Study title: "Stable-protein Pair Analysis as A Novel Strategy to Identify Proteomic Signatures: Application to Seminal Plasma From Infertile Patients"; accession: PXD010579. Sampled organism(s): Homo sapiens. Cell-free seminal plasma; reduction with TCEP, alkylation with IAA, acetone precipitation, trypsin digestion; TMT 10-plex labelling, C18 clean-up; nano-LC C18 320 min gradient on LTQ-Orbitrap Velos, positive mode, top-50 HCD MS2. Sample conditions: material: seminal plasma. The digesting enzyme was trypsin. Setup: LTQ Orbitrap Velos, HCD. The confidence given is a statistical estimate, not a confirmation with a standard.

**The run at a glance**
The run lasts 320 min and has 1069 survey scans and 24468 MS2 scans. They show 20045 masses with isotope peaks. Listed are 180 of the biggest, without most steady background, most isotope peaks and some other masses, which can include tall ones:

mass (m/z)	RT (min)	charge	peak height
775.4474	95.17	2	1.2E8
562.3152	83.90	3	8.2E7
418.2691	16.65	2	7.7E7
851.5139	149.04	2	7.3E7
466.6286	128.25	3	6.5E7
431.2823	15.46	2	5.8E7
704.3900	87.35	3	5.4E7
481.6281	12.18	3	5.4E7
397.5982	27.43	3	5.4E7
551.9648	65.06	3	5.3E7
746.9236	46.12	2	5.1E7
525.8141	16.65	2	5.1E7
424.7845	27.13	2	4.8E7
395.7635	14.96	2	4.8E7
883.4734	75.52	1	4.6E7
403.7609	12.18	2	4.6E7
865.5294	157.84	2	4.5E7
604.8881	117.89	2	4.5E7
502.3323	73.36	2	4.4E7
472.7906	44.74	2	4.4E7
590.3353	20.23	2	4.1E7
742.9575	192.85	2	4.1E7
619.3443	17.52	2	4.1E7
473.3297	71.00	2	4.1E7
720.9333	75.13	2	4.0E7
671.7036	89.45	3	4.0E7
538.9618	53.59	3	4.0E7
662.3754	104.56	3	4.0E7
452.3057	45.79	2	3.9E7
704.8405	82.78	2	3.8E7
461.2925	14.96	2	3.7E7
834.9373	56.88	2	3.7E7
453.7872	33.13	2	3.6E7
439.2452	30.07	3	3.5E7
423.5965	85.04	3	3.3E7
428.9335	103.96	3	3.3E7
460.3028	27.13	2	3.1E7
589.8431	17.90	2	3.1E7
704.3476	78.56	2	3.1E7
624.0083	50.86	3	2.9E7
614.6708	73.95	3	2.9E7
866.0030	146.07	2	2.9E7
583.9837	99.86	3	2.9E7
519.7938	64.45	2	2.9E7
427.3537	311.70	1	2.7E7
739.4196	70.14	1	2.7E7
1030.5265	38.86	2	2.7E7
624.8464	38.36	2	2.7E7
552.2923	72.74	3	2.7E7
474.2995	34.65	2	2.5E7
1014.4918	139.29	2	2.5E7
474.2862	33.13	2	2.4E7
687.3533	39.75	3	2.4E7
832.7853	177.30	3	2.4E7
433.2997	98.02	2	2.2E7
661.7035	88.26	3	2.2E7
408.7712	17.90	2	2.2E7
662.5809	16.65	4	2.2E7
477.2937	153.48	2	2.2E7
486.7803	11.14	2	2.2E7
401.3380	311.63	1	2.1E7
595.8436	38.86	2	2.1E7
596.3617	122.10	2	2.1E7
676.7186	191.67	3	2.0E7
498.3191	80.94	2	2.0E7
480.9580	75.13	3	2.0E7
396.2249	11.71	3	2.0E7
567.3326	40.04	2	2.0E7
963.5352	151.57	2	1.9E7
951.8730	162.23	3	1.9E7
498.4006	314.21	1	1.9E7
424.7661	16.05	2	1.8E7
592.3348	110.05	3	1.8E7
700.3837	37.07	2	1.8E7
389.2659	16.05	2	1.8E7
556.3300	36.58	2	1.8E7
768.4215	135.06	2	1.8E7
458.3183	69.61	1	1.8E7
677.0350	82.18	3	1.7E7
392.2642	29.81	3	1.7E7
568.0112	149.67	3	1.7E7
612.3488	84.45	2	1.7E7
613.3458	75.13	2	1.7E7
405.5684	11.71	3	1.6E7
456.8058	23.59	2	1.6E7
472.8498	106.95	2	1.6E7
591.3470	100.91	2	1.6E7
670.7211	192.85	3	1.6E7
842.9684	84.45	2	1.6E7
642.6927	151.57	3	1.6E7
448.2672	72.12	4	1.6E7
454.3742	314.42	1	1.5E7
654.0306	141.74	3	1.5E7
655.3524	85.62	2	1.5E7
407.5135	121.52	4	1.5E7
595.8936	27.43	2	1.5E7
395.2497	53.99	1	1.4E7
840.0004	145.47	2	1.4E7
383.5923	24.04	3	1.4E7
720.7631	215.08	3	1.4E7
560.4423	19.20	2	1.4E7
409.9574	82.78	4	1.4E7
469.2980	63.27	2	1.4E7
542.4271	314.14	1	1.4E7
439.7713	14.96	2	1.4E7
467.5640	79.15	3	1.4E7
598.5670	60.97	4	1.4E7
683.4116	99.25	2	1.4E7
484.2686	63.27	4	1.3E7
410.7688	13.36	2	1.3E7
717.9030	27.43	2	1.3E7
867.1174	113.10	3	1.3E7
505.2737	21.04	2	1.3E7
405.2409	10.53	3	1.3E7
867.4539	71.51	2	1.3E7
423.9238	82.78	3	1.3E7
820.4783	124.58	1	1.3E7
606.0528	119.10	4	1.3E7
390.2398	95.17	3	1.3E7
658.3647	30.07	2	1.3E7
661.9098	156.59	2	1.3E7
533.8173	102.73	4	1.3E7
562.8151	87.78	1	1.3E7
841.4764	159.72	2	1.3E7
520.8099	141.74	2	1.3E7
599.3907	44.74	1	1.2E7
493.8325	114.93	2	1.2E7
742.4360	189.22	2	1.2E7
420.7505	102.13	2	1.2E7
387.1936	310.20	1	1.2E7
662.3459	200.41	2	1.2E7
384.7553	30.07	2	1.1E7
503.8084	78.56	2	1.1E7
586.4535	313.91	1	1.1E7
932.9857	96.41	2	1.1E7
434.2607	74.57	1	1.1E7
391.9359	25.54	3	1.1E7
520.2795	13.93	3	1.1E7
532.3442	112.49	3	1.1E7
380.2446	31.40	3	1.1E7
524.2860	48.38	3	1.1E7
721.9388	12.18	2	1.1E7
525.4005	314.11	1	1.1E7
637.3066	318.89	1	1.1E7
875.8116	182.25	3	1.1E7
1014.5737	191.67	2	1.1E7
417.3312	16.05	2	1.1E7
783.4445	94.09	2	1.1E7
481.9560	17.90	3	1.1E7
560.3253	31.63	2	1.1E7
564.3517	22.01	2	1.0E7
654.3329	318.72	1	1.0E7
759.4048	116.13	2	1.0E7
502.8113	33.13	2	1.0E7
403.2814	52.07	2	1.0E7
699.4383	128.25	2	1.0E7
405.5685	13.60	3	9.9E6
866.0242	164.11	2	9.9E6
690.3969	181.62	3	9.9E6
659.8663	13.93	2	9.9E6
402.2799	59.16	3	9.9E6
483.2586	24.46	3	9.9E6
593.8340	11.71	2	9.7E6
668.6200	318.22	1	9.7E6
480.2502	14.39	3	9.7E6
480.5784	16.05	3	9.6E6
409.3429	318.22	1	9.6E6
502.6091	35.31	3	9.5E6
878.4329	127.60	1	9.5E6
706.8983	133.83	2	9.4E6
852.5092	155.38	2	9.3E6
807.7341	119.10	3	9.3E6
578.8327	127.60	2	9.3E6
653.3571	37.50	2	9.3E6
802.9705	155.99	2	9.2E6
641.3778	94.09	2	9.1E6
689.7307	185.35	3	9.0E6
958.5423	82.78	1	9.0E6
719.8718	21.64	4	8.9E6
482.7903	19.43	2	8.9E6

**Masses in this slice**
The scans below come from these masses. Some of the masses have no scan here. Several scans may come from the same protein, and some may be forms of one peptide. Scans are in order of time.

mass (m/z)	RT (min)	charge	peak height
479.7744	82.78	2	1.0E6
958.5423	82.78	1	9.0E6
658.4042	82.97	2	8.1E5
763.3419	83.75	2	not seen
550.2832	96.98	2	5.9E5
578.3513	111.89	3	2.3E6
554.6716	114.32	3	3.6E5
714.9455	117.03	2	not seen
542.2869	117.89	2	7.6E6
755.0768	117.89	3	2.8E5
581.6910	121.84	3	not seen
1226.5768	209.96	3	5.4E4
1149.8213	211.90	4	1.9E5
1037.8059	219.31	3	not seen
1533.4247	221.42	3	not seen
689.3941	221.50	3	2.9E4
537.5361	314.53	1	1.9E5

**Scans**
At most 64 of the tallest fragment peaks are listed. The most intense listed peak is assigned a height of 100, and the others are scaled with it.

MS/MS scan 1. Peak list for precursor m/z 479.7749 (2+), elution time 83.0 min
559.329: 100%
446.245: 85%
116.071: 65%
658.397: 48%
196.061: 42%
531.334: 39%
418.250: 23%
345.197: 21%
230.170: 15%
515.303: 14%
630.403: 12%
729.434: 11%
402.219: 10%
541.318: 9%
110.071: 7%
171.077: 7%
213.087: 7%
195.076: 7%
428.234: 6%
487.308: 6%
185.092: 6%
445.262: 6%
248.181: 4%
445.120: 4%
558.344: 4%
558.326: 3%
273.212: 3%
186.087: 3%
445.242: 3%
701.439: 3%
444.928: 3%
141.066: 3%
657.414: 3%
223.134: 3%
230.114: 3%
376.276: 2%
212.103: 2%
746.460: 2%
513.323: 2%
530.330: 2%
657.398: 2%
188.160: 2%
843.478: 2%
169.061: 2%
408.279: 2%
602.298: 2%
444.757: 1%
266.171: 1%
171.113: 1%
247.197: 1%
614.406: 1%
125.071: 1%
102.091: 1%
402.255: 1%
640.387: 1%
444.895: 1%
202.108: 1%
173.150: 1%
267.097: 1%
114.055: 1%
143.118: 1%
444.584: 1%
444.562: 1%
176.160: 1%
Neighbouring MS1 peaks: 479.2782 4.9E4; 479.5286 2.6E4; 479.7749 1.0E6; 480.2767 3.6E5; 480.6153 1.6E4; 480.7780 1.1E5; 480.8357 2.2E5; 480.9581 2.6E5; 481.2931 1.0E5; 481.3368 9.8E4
Marked peaks: y1 116.071, internal VA-CO 143.118, internal VA 171.113, internal AN 186.087, y2-H2O 212.103, y2-NH3 213.087, y2 230.114, tag ion 230.170, b1 345.197, a2 418.250, b2-H2O 428.234, b2 446.245, a3 531.334, b3-H2O 541.318, b3 559.329, a4 630.403, b4-H2O 640.387, b4 658.397, a5 701.439, b5 729.434, b6 843.478
Best hit: (+229.16)-DTIVANP, 95%

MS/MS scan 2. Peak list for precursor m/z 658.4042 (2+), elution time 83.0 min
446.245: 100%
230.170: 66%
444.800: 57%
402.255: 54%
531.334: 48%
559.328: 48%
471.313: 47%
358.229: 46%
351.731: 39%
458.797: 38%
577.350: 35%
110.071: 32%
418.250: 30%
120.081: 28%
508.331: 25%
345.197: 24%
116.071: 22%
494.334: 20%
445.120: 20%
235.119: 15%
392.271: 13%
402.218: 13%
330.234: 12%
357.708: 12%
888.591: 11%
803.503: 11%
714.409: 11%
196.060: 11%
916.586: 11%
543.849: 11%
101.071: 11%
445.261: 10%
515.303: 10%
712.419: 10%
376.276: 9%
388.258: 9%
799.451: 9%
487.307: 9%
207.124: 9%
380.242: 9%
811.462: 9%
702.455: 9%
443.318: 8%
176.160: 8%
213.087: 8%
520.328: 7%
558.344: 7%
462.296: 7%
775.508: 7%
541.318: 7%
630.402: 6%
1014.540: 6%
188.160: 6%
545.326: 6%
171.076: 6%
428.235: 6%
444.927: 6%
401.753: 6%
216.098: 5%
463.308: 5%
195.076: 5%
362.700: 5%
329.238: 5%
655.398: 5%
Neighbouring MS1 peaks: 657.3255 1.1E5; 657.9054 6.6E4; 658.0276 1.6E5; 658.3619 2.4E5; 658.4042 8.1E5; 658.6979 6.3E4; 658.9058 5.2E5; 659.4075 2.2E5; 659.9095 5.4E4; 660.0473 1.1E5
Against scan 1, the neutral mass is about 357.26 Da heavier. Recurring here: that scan's y1. Shifted by that mass: that scan's b1 to 702.455 (b2 here), b2 to 803.503 (b3 here), b3 to 916.586 (b4 here).
Marked peaks: y1 116.071, y2-NH3 213.087, tag ion 230.170, b4++ 458.797, b5++ 508.331, b6++ 543.849, b2 702.455, a3 775.508, b3 803.503, a4 888.591, b4 916.586
Best hit: (+229.16)-K(+229.16)DTIVANP, 80%

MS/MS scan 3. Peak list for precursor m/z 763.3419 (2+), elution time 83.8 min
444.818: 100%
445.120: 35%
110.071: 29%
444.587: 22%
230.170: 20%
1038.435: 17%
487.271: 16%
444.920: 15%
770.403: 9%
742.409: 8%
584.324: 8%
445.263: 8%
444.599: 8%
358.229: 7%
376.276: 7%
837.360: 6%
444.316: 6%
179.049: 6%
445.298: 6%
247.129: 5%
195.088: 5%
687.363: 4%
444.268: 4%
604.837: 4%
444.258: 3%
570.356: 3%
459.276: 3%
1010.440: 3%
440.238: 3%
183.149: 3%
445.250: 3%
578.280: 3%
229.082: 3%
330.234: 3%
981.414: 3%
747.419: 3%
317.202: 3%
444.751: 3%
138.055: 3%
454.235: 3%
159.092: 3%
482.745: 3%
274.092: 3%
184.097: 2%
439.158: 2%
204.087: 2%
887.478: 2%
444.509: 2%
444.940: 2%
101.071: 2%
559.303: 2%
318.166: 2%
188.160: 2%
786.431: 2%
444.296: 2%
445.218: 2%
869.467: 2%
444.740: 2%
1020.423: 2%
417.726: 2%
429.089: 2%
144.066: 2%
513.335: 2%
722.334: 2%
Marked peaks: y1 179.049, tag ion 230.170, b1 317.202, b3 578.280, b5 722.334, b6 837.360, b8 981.414, a9 1010.440, b9-H2O 1020.423, b9 1038.435
Best hit: (+229.16)-STC(+57.02)SGDSGGPLVC(+57.02), 75%

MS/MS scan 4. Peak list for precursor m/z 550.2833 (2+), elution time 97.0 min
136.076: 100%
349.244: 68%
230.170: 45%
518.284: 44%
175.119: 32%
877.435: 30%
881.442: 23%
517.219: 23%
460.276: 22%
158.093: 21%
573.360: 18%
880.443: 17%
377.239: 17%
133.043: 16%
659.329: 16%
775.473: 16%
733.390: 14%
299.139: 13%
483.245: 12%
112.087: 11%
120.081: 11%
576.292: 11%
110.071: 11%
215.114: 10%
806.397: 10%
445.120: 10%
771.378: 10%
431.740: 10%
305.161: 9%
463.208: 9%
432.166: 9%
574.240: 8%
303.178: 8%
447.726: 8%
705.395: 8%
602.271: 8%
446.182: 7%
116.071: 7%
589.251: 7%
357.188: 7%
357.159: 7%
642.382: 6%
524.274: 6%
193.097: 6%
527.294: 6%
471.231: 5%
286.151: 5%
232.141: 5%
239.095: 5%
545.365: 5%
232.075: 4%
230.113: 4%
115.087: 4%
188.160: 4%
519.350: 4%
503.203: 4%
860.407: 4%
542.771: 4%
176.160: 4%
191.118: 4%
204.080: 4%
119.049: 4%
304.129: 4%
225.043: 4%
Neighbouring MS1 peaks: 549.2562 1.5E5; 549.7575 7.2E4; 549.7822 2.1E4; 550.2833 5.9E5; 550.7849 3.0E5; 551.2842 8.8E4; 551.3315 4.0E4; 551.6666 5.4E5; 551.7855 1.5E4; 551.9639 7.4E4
Marked peaks: imm R-NH3 112.087, imm F 120.081, imm C(cam) 133.043, y1-NH3 158.093, y1 175.119, y2-NH3 215.114, tag ion 230.170, y2 232.141, y3-NH3 286.151, y3 303.178, a1 349.244, b1 377.239, y4-NH3 446.182, b2-CH4SO 460.276, y4 463.208, prec-CH4SO++ 518.284, b2 524.274, b3-CH4SO 573.360, y5 576.292, y6-CH4SO 659.329, b4-CH4SO 733.390
Best hit: (+229.16)-FM(+15.99)LC(+57.02)AGR, 99%

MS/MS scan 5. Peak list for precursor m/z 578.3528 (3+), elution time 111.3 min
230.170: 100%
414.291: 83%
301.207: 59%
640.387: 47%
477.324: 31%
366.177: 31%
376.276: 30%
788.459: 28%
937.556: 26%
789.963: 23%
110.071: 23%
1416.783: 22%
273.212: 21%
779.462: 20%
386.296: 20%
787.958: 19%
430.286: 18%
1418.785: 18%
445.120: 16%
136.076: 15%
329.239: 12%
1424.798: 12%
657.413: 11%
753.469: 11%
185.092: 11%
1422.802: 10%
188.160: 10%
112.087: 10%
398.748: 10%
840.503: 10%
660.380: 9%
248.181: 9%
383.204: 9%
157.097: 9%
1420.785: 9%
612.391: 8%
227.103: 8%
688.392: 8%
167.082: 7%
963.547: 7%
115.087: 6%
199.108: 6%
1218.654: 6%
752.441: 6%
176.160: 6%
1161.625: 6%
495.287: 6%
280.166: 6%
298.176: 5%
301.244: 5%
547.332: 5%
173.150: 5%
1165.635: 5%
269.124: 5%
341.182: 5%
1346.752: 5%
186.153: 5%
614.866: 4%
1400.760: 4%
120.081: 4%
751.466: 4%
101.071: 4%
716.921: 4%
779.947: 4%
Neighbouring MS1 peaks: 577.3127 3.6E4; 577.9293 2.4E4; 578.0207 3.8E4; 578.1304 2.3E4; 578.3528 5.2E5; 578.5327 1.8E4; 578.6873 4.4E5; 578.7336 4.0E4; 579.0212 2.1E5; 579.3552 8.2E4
Marked peaks: imm R-NH3 112.087, imm Y 136.076, internal PS-CO 157.097, internal PS-H2O 167.082, internal PS 185.092, internal PE-CO 199.108, internal PE 227.103, tag ion 230.170, a1 273.212, internal PSL-H2O 280.166, internal PSL 298.176, b1 301.207, y1 376.276, internal PER 383.204, a2 386.296, b5++ 398.748, b2 414.291, y2 477.324, b8++ 547.332, a4 612.391, b4 640.387, y9++ 660.380, y10++ 716.921, y4 753.469, b5-NH3 779.462, y5 840.503, y6 937.556, b7-NH3 963.547
Best hit: (+229.16)-ALPERPSLYTK(+229.16), 99%

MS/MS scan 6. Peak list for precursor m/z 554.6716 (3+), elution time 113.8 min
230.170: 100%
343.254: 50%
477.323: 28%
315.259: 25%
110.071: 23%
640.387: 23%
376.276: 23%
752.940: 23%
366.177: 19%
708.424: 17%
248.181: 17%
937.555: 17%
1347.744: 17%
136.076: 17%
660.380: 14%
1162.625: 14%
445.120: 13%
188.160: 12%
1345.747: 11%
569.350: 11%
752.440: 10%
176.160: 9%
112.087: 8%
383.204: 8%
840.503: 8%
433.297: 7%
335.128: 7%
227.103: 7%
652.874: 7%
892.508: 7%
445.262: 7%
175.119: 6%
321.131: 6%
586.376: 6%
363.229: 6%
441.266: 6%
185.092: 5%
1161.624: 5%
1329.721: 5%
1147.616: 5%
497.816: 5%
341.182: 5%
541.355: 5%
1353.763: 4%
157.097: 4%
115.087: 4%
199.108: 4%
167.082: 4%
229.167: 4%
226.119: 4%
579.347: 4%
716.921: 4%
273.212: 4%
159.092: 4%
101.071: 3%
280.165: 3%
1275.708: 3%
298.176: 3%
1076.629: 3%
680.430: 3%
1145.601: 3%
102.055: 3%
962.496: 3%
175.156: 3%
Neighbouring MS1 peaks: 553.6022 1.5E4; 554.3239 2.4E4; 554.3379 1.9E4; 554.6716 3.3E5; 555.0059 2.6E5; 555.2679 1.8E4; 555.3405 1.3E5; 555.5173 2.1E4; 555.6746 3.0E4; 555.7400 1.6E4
Relative to scan 5, the neutral mass is about 71.04 Da lighter. Recurring here: that scan's y1, y2, y5, y6 and y9++. Shifted by that mass, divided by the ion's charge: that scan's b2 to 343.254 (b1 here), b4 to 569.350 (b3 here), b5++ to 363.229 (b4++ here).
Marked peaks: imm E 102.055, imm R-NH3 112.087, imm Y 136.076, tag ion 230.170, internal PSL-H2O 280.165, internal PSL 298.176, a1 315.259, b1 343.254, b4++ 363.229, y1 376.276, internal PER 383.204, y2 477.323, a3 541.355, b3 569.350, y3 640.387, y9++ 660.380, b4-NH3 708.424, y5 840.503, b6-NH3 892.508, y6 937.555, y7-NH3 1076.629
Best hit: (+229.16)-LPERPSLYTK(+229.16), 99%

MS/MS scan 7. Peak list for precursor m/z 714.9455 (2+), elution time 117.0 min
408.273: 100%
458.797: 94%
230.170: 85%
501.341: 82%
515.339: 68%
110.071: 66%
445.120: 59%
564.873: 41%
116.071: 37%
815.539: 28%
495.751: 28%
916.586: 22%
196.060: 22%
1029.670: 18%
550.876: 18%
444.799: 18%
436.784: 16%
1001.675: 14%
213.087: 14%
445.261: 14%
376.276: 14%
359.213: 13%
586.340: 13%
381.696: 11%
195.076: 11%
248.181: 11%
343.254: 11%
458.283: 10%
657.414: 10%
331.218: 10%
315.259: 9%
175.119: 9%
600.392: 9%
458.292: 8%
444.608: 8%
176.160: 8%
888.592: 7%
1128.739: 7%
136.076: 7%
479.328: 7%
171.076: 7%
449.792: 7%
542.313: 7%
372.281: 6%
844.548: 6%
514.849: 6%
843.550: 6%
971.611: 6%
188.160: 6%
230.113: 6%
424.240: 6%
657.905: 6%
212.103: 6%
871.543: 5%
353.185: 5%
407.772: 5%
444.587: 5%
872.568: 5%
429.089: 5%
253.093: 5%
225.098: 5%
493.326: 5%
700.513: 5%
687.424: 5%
Compared with scan 1, this peptide measures about 470.34 Da heavier. Shared peaks include that scan's y1 and y2. Shifted by that mass: that scan's b1 to 815.539 (b3 here), b2 to 916.586 (b4 here), b3 to 1029.670 (b5 here), b4 to 1128.739 (b6 here).
Marked peaks: y1 116.071, y2-H2O 212.103, y2-NH3 213.087, y2 230.113, tag ion 230.170, a1 315.259, b1 343.254, b4-H2O++ 449.792, b4++ 458.797, b5++ 515.339, b6++ 564.873, b7++ 600.392, b8++ 657.414, internal K(+229.16)DTI 687.424, b2 700.513, b3 815.539, a4 888.592, b4 916.586, a5 1001.675, b5 1029.670, b6 1128.739
Best hit: (+229.16)-IK(+229.16)DTIVANP, 99%

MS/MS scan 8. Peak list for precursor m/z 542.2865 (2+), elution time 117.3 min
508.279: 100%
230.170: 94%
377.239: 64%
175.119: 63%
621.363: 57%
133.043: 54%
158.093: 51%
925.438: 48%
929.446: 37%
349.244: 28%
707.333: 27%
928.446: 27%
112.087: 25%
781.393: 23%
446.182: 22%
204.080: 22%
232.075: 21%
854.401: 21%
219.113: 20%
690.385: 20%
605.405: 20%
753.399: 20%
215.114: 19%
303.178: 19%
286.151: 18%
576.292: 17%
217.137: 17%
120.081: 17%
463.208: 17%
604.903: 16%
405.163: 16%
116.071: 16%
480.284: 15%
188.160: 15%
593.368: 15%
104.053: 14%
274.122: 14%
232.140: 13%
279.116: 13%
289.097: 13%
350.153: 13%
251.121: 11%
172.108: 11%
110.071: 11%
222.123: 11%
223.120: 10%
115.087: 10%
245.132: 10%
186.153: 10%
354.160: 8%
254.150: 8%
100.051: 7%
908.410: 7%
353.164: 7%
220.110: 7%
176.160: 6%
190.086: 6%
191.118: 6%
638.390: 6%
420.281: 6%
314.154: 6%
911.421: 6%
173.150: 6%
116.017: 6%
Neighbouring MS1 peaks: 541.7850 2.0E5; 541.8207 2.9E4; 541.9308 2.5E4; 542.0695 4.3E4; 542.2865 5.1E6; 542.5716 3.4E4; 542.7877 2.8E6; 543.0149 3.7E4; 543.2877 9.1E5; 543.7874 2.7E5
Relative to scan 4, this peptide measures about 15.99 Da lighter. The peaks in common include scan 4's b1, y1, y2, y3, y4 and y5. Shifted by that mass: that scan's b2 to 508.279.
Marked peaks: imm M 104.053, imm R-NH3 112.087, imm F 120.081, imm C(cam) 133.043, y1-NH3 158.093, y1 175.119, internal C(+57.02)A-CO 204.080, y2-NH3 215.114, internal ML-CO 217.137, tag ion 230.170, internal C(+57.02)A 232.075, y2 232.140, internal ML 245.132, internal LC(+57.02) 274.122, y3-NH3 286.151, internal C(+57.02)AG 289.097, y3 303.178, a1 349.244, b1 377.239, internal MLC(+57.02) 405.163, y4-NH3 446.182, y4 463.208, a2 480.284, b2 508.279, y5 576.292, a3 593.368, b3 621.363, y6 707.333, a4 753.399, b4 781.393
Best hit: (+229.16)-FMLC(+57.02)AGR, 99%

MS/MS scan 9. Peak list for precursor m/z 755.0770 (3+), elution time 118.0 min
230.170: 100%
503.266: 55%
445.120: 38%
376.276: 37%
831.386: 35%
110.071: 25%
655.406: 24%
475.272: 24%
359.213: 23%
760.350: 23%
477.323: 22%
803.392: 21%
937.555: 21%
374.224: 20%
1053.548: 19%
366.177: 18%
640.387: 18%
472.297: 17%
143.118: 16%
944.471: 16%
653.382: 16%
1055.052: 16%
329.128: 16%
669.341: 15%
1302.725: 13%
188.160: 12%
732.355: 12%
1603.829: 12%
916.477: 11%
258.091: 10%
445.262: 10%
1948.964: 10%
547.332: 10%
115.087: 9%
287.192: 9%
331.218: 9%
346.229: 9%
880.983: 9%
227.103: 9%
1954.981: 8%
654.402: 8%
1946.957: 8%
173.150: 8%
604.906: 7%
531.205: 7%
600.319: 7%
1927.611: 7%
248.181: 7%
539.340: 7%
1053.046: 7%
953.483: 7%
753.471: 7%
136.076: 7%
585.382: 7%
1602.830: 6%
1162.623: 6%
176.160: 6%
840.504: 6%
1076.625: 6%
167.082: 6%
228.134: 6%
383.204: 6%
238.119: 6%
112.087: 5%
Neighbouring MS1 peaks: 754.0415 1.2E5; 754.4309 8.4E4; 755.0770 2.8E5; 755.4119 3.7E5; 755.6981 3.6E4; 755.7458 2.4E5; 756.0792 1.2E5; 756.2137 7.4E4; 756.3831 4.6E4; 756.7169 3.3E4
Against scan 5, the neutral mass is about 530.17 Da heavier. The peaks in common include that scan's y1, y2, y4, y5 and y6. Moved by the same mass: scan 5's b1 to 831.386 (b6 here), b2 to 944.471 (b7 here).
Marked peaks: imm R-NH3 112.087, imm Y 136.076, tag ion 230.170, b1 287.192, internal PC(+57.02)A 329.128, a2 346.229, b2 374.224, y1 376.276, internal PER 383.204, a3 475.272, y2 477.323, b3 503.266, y7++ 547.332, b4 600.319, y3 640.387, a5 732.355, y4 753.471, b5 760.350, a6 803.392, b6 831.386, y5 840.504, y13++ 880.983, a7 916.477, y6 937.555, b7 944.471, y7-NH3 1076.625, y9-NH3 1302.725
Best hit: (+229.16)-GSEPC(+57.02)ALPERPSLYTK(+229.16), 99%

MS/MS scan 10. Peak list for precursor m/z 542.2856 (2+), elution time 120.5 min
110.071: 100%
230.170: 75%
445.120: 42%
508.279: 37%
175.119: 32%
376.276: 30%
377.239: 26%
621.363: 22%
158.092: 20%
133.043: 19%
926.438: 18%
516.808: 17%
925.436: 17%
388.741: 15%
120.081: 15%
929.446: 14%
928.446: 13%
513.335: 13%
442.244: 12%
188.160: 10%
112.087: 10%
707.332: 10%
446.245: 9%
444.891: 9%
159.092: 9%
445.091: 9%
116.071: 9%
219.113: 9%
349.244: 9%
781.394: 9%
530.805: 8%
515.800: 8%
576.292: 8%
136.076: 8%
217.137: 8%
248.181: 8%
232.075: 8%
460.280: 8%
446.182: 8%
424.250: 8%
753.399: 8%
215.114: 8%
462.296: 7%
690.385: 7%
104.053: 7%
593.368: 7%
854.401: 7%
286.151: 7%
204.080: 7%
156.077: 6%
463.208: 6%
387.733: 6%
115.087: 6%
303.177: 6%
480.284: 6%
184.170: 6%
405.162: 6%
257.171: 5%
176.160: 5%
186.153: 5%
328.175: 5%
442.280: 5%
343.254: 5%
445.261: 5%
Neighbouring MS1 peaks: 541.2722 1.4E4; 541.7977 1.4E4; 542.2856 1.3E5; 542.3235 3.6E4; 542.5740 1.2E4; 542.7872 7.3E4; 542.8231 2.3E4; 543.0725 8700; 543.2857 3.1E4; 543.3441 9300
Same precursor as scan 8, but 3 min later. Recurring here: that scan's b2, b3, b4, y1, y3, y4, y5 and y6.
Marked peaks: imm M 104.053, imm R-NH3 112.087, imm F 120.081, imm C(cam) 133.043, y1-NH3 158.092, y1 175.119, y2-NH3 215.114, tag ion 230.170, y3-NH3 286.151, y3 303.177, a1 349.244, b1 377.239, internal MLC(+57.02) 405.162, y4-NH3 446.182, y4 463.208, a2 480.284, b2 508.279, y5 576.292, a3 593.368, b3 621.363, y6 707.332, a4 753.399, b4 781.394
Best hit: (+229.16)-FMLC(+57.02)AGR, 98%

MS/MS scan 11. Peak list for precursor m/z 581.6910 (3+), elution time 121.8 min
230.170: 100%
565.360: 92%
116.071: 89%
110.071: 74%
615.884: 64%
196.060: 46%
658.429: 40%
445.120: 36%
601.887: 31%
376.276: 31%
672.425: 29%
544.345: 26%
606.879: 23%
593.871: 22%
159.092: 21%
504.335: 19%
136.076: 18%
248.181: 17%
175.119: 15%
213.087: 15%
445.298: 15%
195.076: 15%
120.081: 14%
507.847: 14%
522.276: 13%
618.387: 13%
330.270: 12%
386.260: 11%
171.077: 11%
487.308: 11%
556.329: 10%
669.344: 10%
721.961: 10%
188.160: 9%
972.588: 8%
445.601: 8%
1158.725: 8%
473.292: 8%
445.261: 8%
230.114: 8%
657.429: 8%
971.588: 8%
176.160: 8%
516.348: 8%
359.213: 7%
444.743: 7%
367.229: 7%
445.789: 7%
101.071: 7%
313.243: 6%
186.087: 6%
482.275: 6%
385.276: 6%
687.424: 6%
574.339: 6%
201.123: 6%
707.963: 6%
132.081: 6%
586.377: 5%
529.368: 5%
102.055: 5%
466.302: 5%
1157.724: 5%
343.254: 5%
Relative to scan 7, this peptide measures about 314.17 Da heavier. Shared peaks include that scan's y1 and y2. Shifted by that mass, divided by the ion's charge: that scan's b1 to 657.429 (b3 here), b4++ to 615.884 (b6++ here), b5++ to 672.425 (b7++ here), b6++ to 721.961 (b8++ here).
Marked peaks: y1 116.071, imm W 159.092, y2-NH3 213.087, y2 230.114, tag ion 230.170, a1 330.270, b4++ 507.847, a2 516.348, b2 544.345, internal K(+229.16)DT-H2O 556.329, b5++ 565.360, internal K(+229.16)DT 574.339, internal IK(+229.16)D 586.377, b6-H2O++ 606.879, b6++ 615.884, b3 657.429, b7++ 672.425, internal IK(+229.16)DT 687.424, b8++ 721.961
Best hit: K(+229.16)WIK(+229.16)DTIVANP, 80%; (+229.16)-KWIK(+229.16)DTIVANP, 20%
The fragments leave the site open.

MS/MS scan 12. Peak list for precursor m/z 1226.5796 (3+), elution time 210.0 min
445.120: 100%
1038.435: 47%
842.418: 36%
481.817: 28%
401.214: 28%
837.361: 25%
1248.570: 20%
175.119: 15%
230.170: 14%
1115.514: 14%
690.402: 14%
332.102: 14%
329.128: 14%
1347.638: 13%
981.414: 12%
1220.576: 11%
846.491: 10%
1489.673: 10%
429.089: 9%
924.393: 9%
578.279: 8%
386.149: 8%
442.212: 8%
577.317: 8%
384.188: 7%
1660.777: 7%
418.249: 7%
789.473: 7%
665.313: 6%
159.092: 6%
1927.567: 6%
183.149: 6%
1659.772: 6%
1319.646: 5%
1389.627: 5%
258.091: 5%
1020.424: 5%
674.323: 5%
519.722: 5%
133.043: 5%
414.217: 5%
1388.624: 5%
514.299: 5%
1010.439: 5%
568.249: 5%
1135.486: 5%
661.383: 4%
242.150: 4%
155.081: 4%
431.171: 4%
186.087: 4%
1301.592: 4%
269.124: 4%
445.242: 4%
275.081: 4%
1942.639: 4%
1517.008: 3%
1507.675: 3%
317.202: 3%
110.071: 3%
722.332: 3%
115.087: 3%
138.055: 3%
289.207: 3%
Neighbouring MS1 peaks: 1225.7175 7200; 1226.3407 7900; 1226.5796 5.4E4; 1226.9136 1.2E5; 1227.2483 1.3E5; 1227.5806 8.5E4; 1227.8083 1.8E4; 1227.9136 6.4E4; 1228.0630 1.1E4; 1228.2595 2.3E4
Marked peaks: imm C(cam) 133.043, internal GP 155.081, imm W 159.092, y1 175.119, internal QG 186.087, tag ion 230.170, internal LQ 242.150, internal PC(+57.02) 258.091, internal C(+57.02)N 275.081, a1 289.207, b1 317.202, internal PC(+57.02)A 329.128, internal C(+57.02)NG 332.102, y3-NH3 384.188, y3 401.214, b2 418.249, internal VC(+57.02)NG 431.171, internal PC(+57.02)AL 442.212, y4 514.299, b3 578.279, b4 665.313, b5 722.332, b6 837.361, y7 842.418, b7 924.393, b8 981.414, a9 1010.439, b9-H2O 1020.424, b9 1038.435, y10 1115.514, b10 1135.486, prec-H2O+++ 1220.576, b11 1248.570, y11 1301.592, a12 1319.646, b12 1347.638, y12 1388.624, y12 isotope 1389.627, y13 1489.673, b13 1507.675, y15 1659.772, y15 isotope 1660.777
Best hit: (+229.16)-STC(+57.02)SGDSGGPLVC(+57.02)NGVLQGITSWGSEPC(+57.02)ALPER, 99%

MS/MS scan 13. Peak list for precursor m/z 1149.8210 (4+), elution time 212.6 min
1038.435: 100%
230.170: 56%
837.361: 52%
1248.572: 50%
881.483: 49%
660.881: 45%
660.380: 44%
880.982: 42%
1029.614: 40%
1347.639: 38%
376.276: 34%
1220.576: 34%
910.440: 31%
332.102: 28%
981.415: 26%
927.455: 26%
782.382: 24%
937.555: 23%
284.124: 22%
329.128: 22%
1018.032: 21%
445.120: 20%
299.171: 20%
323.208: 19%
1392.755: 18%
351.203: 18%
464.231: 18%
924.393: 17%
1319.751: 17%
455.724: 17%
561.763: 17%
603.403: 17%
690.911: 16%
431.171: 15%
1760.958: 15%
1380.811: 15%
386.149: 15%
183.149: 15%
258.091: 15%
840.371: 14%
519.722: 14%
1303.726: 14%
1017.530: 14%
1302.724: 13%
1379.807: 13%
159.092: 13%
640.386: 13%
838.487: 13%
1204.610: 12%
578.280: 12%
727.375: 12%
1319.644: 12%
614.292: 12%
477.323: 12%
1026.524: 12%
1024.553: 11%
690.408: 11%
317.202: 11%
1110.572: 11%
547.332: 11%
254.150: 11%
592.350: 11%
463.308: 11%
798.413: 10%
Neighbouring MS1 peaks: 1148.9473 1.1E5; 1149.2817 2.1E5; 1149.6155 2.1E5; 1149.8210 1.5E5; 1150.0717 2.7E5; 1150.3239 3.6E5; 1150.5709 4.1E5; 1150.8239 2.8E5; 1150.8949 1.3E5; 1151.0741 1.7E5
Relative to scan 12, this peptide measures about 918.54 Da heavier. The peaks in common include that scan's b1, b3, b6, b7, b8, b9, b11 and b12. Shifted by that mass: that scan's y3 to 1319.751 (y9 here), y7 to 1760.958 (y13 here).
Marked peaks: imm W 159.092, tag ion 230.170, internal PC(+57.02) 258.091, internal LQG 299.171, b1 317.202, internal PC(+57.02)A 329.128, internal C(+57.02)NG 332.102, y1 376.276, internal VC(+57.02)NG 431.171, y2 477.323, y7++ 547.332, b3 578.280, y3 640.386, y9++ 660.380, y9++ isotope 660.881, b6 837.361, y13++ 880.982, y13++ isotope 881.483, b7 924.393, y6 937.555, b8 981.415, y16++ 1017.530, y16++ isotope 1018.032, b9 1038.435, y17++ 1110.572, y19++ 1204.610, a11 1220.576, b11 1248.572, y9-NH3 1302.724, y9-NH3 isotope 1303.726, a12 1319.644, y9 1319.751, b12 1347.639, y13 1760.958
Best hit: (+229.16)-STC(+57.02)SGDSGGPLVC(+57.02)NGVLQGITSWGSEPC(+57.02)ALPERPSLYTK(+229.16), 90%

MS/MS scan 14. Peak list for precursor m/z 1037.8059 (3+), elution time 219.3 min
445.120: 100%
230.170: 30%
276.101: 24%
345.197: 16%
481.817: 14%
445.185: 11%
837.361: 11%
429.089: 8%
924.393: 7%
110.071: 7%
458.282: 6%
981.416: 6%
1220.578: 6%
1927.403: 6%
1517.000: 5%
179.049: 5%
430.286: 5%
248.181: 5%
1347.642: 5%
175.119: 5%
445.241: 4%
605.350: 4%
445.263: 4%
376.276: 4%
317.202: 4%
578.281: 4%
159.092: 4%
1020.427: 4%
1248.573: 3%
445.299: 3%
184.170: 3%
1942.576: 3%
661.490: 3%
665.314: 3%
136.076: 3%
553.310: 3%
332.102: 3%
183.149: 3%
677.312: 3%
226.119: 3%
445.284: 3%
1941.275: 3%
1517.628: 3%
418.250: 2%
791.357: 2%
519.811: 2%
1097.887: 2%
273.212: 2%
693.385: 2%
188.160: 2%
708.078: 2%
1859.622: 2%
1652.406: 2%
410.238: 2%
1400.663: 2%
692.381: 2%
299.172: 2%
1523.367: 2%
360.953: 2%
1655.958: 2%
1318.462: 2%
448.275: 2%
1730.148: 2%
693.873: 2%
Compared with scan 12, this peptide measures about 566.32 Da lighter. Shared peaks include that scan's b2, b3, b4, b6, b7, b8, b11 and b12. Shifted by that mass: scan 12's y7 to 276.101 (y2 here).
Marked peaks: imm W 159.092, y1 179.049, tag ion 230.170, y2 276.101, internal LQG 299.172, b1 317.202, internal C(+57.02)NG 332.102, b2 418.250, b3 578.281, b4 665.314, b6 837.361, b7 924.393, b8 981.416, b9-H2O 1020.427, a11 1220.578, b11 1248.573, b12 1347.642
Best hit: (+229.16)-STC(+57.02)SGDSGGPLVC(+57.02)NGVLQGITSWGSEPC(+57.02), 90%

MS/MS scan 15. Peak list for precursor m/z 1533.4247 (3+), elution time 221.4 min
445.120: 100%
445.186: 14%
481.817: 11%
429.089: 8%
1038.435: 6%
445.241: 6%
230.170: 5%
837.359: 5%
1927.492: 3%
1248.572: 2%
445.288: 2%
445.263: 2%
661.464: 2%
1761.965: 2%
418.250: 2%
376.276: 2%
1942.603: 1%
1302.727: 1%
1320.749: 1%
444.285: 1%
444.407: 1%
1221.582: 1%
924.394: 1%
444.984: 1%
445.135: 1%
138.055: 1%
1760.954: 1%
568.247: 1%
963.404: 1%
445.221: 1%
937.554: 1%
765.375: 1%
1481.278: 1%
Marked peaks: tag ion 230.170, y1 376.276, b2 418.250, b6 837.359, b7 924.394, y6 937.554, b8-H2O 963.404, b9 1038.435, b11 1248.572, y9-NH3 1302.727, y13 1760.954, y13 isotope 1761.965
Best hit: (+229.16)-STC(+57.02)SGDSGGPLVC(+57.02)NGVLQGITSWGSEPC(+57.02)ALPERPSLYTK(+229.16) selected as M+2, 40%; (+229.16)-STC(+57.02)SGDSGGPLVC(+57.02)N(+0.98)GVLQGITSWGSEPC(+57.02)ALPERPSLYTK(+229.16) selected as M+1, 15%
The 1 Da shift has two readings: isotope or deamidation.

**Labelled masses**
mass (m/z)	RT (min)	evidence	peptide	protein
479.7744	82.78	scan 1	(+229.16)-DTIVANP	KLK3
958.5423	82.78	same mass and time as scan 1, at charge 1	(+229.16)-DTIVANP	KLK3
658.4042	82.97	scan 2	(+229.16)-K(+229.16)DTIVANP (uncertain)	KLK3, if the peptide is right
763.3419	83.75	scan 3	(+229.16)-STC(+57.02)SGDSGGPLVC(+57.02) (uncertain)	KLK3, if the peptide is right
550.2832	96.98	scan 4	(+229.16)-FM(+15.99)LC(+57.02)AGR	KLK3
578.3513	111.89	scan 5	(+229.16)-ALPERPSLYTK(+229.16)	KLK3
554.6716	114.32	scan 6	(+229.16)-LPERPSLYTK(+229.16)	KLK3
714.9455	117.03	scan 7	(+229.16)-IK(+229.16)DTIVANP	KLK3
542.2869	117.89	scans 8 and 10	(+229.16)-FMLC(+57.02)AGR	KLK3
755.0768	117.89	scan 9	(+229.16)-GSEPC(+57.02)ALPERPSLYTK(+229.16)	KLK3
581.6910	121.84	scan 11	K(+229.16)WIK(+229.16)DTIVANP (site uncertain)	KLK3
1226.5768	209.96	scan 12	(+229.16)-STC(+57.02)SGDSGGPLVC(+57.02)NGVLQGITSWGSEPC(+57.02)ALPER	KLK3
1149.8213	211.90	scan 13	(+229.16)-STC(+57.02)SGDSGGPLVC(+57.02)NGVLQGITSWGSEPC(+57.02)ALPERPSLYTK(+229.16)	KLK3
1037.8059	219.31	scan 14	(+229.16)-STC(+57.02)SGDSGGPLVC(+57.02)NGVLQGITSWGSEPC(+57.02)	KLK3
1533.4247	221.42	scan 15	(+229.16)-STC(+57.02)SGDSGGPLVC(+57.02)NGVLQGITSWGSEPC(+57.02)ALPERPSLYTK(+229.16) selected as M+2 (only a guess)	KLK3, if the peptide is right
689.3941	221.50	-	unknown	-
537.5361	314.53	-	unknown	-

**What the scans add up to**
- Scans 1, 4, 5, 6, 7, 8, 9, 10, 11, 12, 13 and 14: 10 peptides of Prostate-specific antigen (KLK3, P07288). These scans cover residues 195-201, 207-245 and 251-261 of its 261 residues. Scans 2, 3 and 15 may belong here too.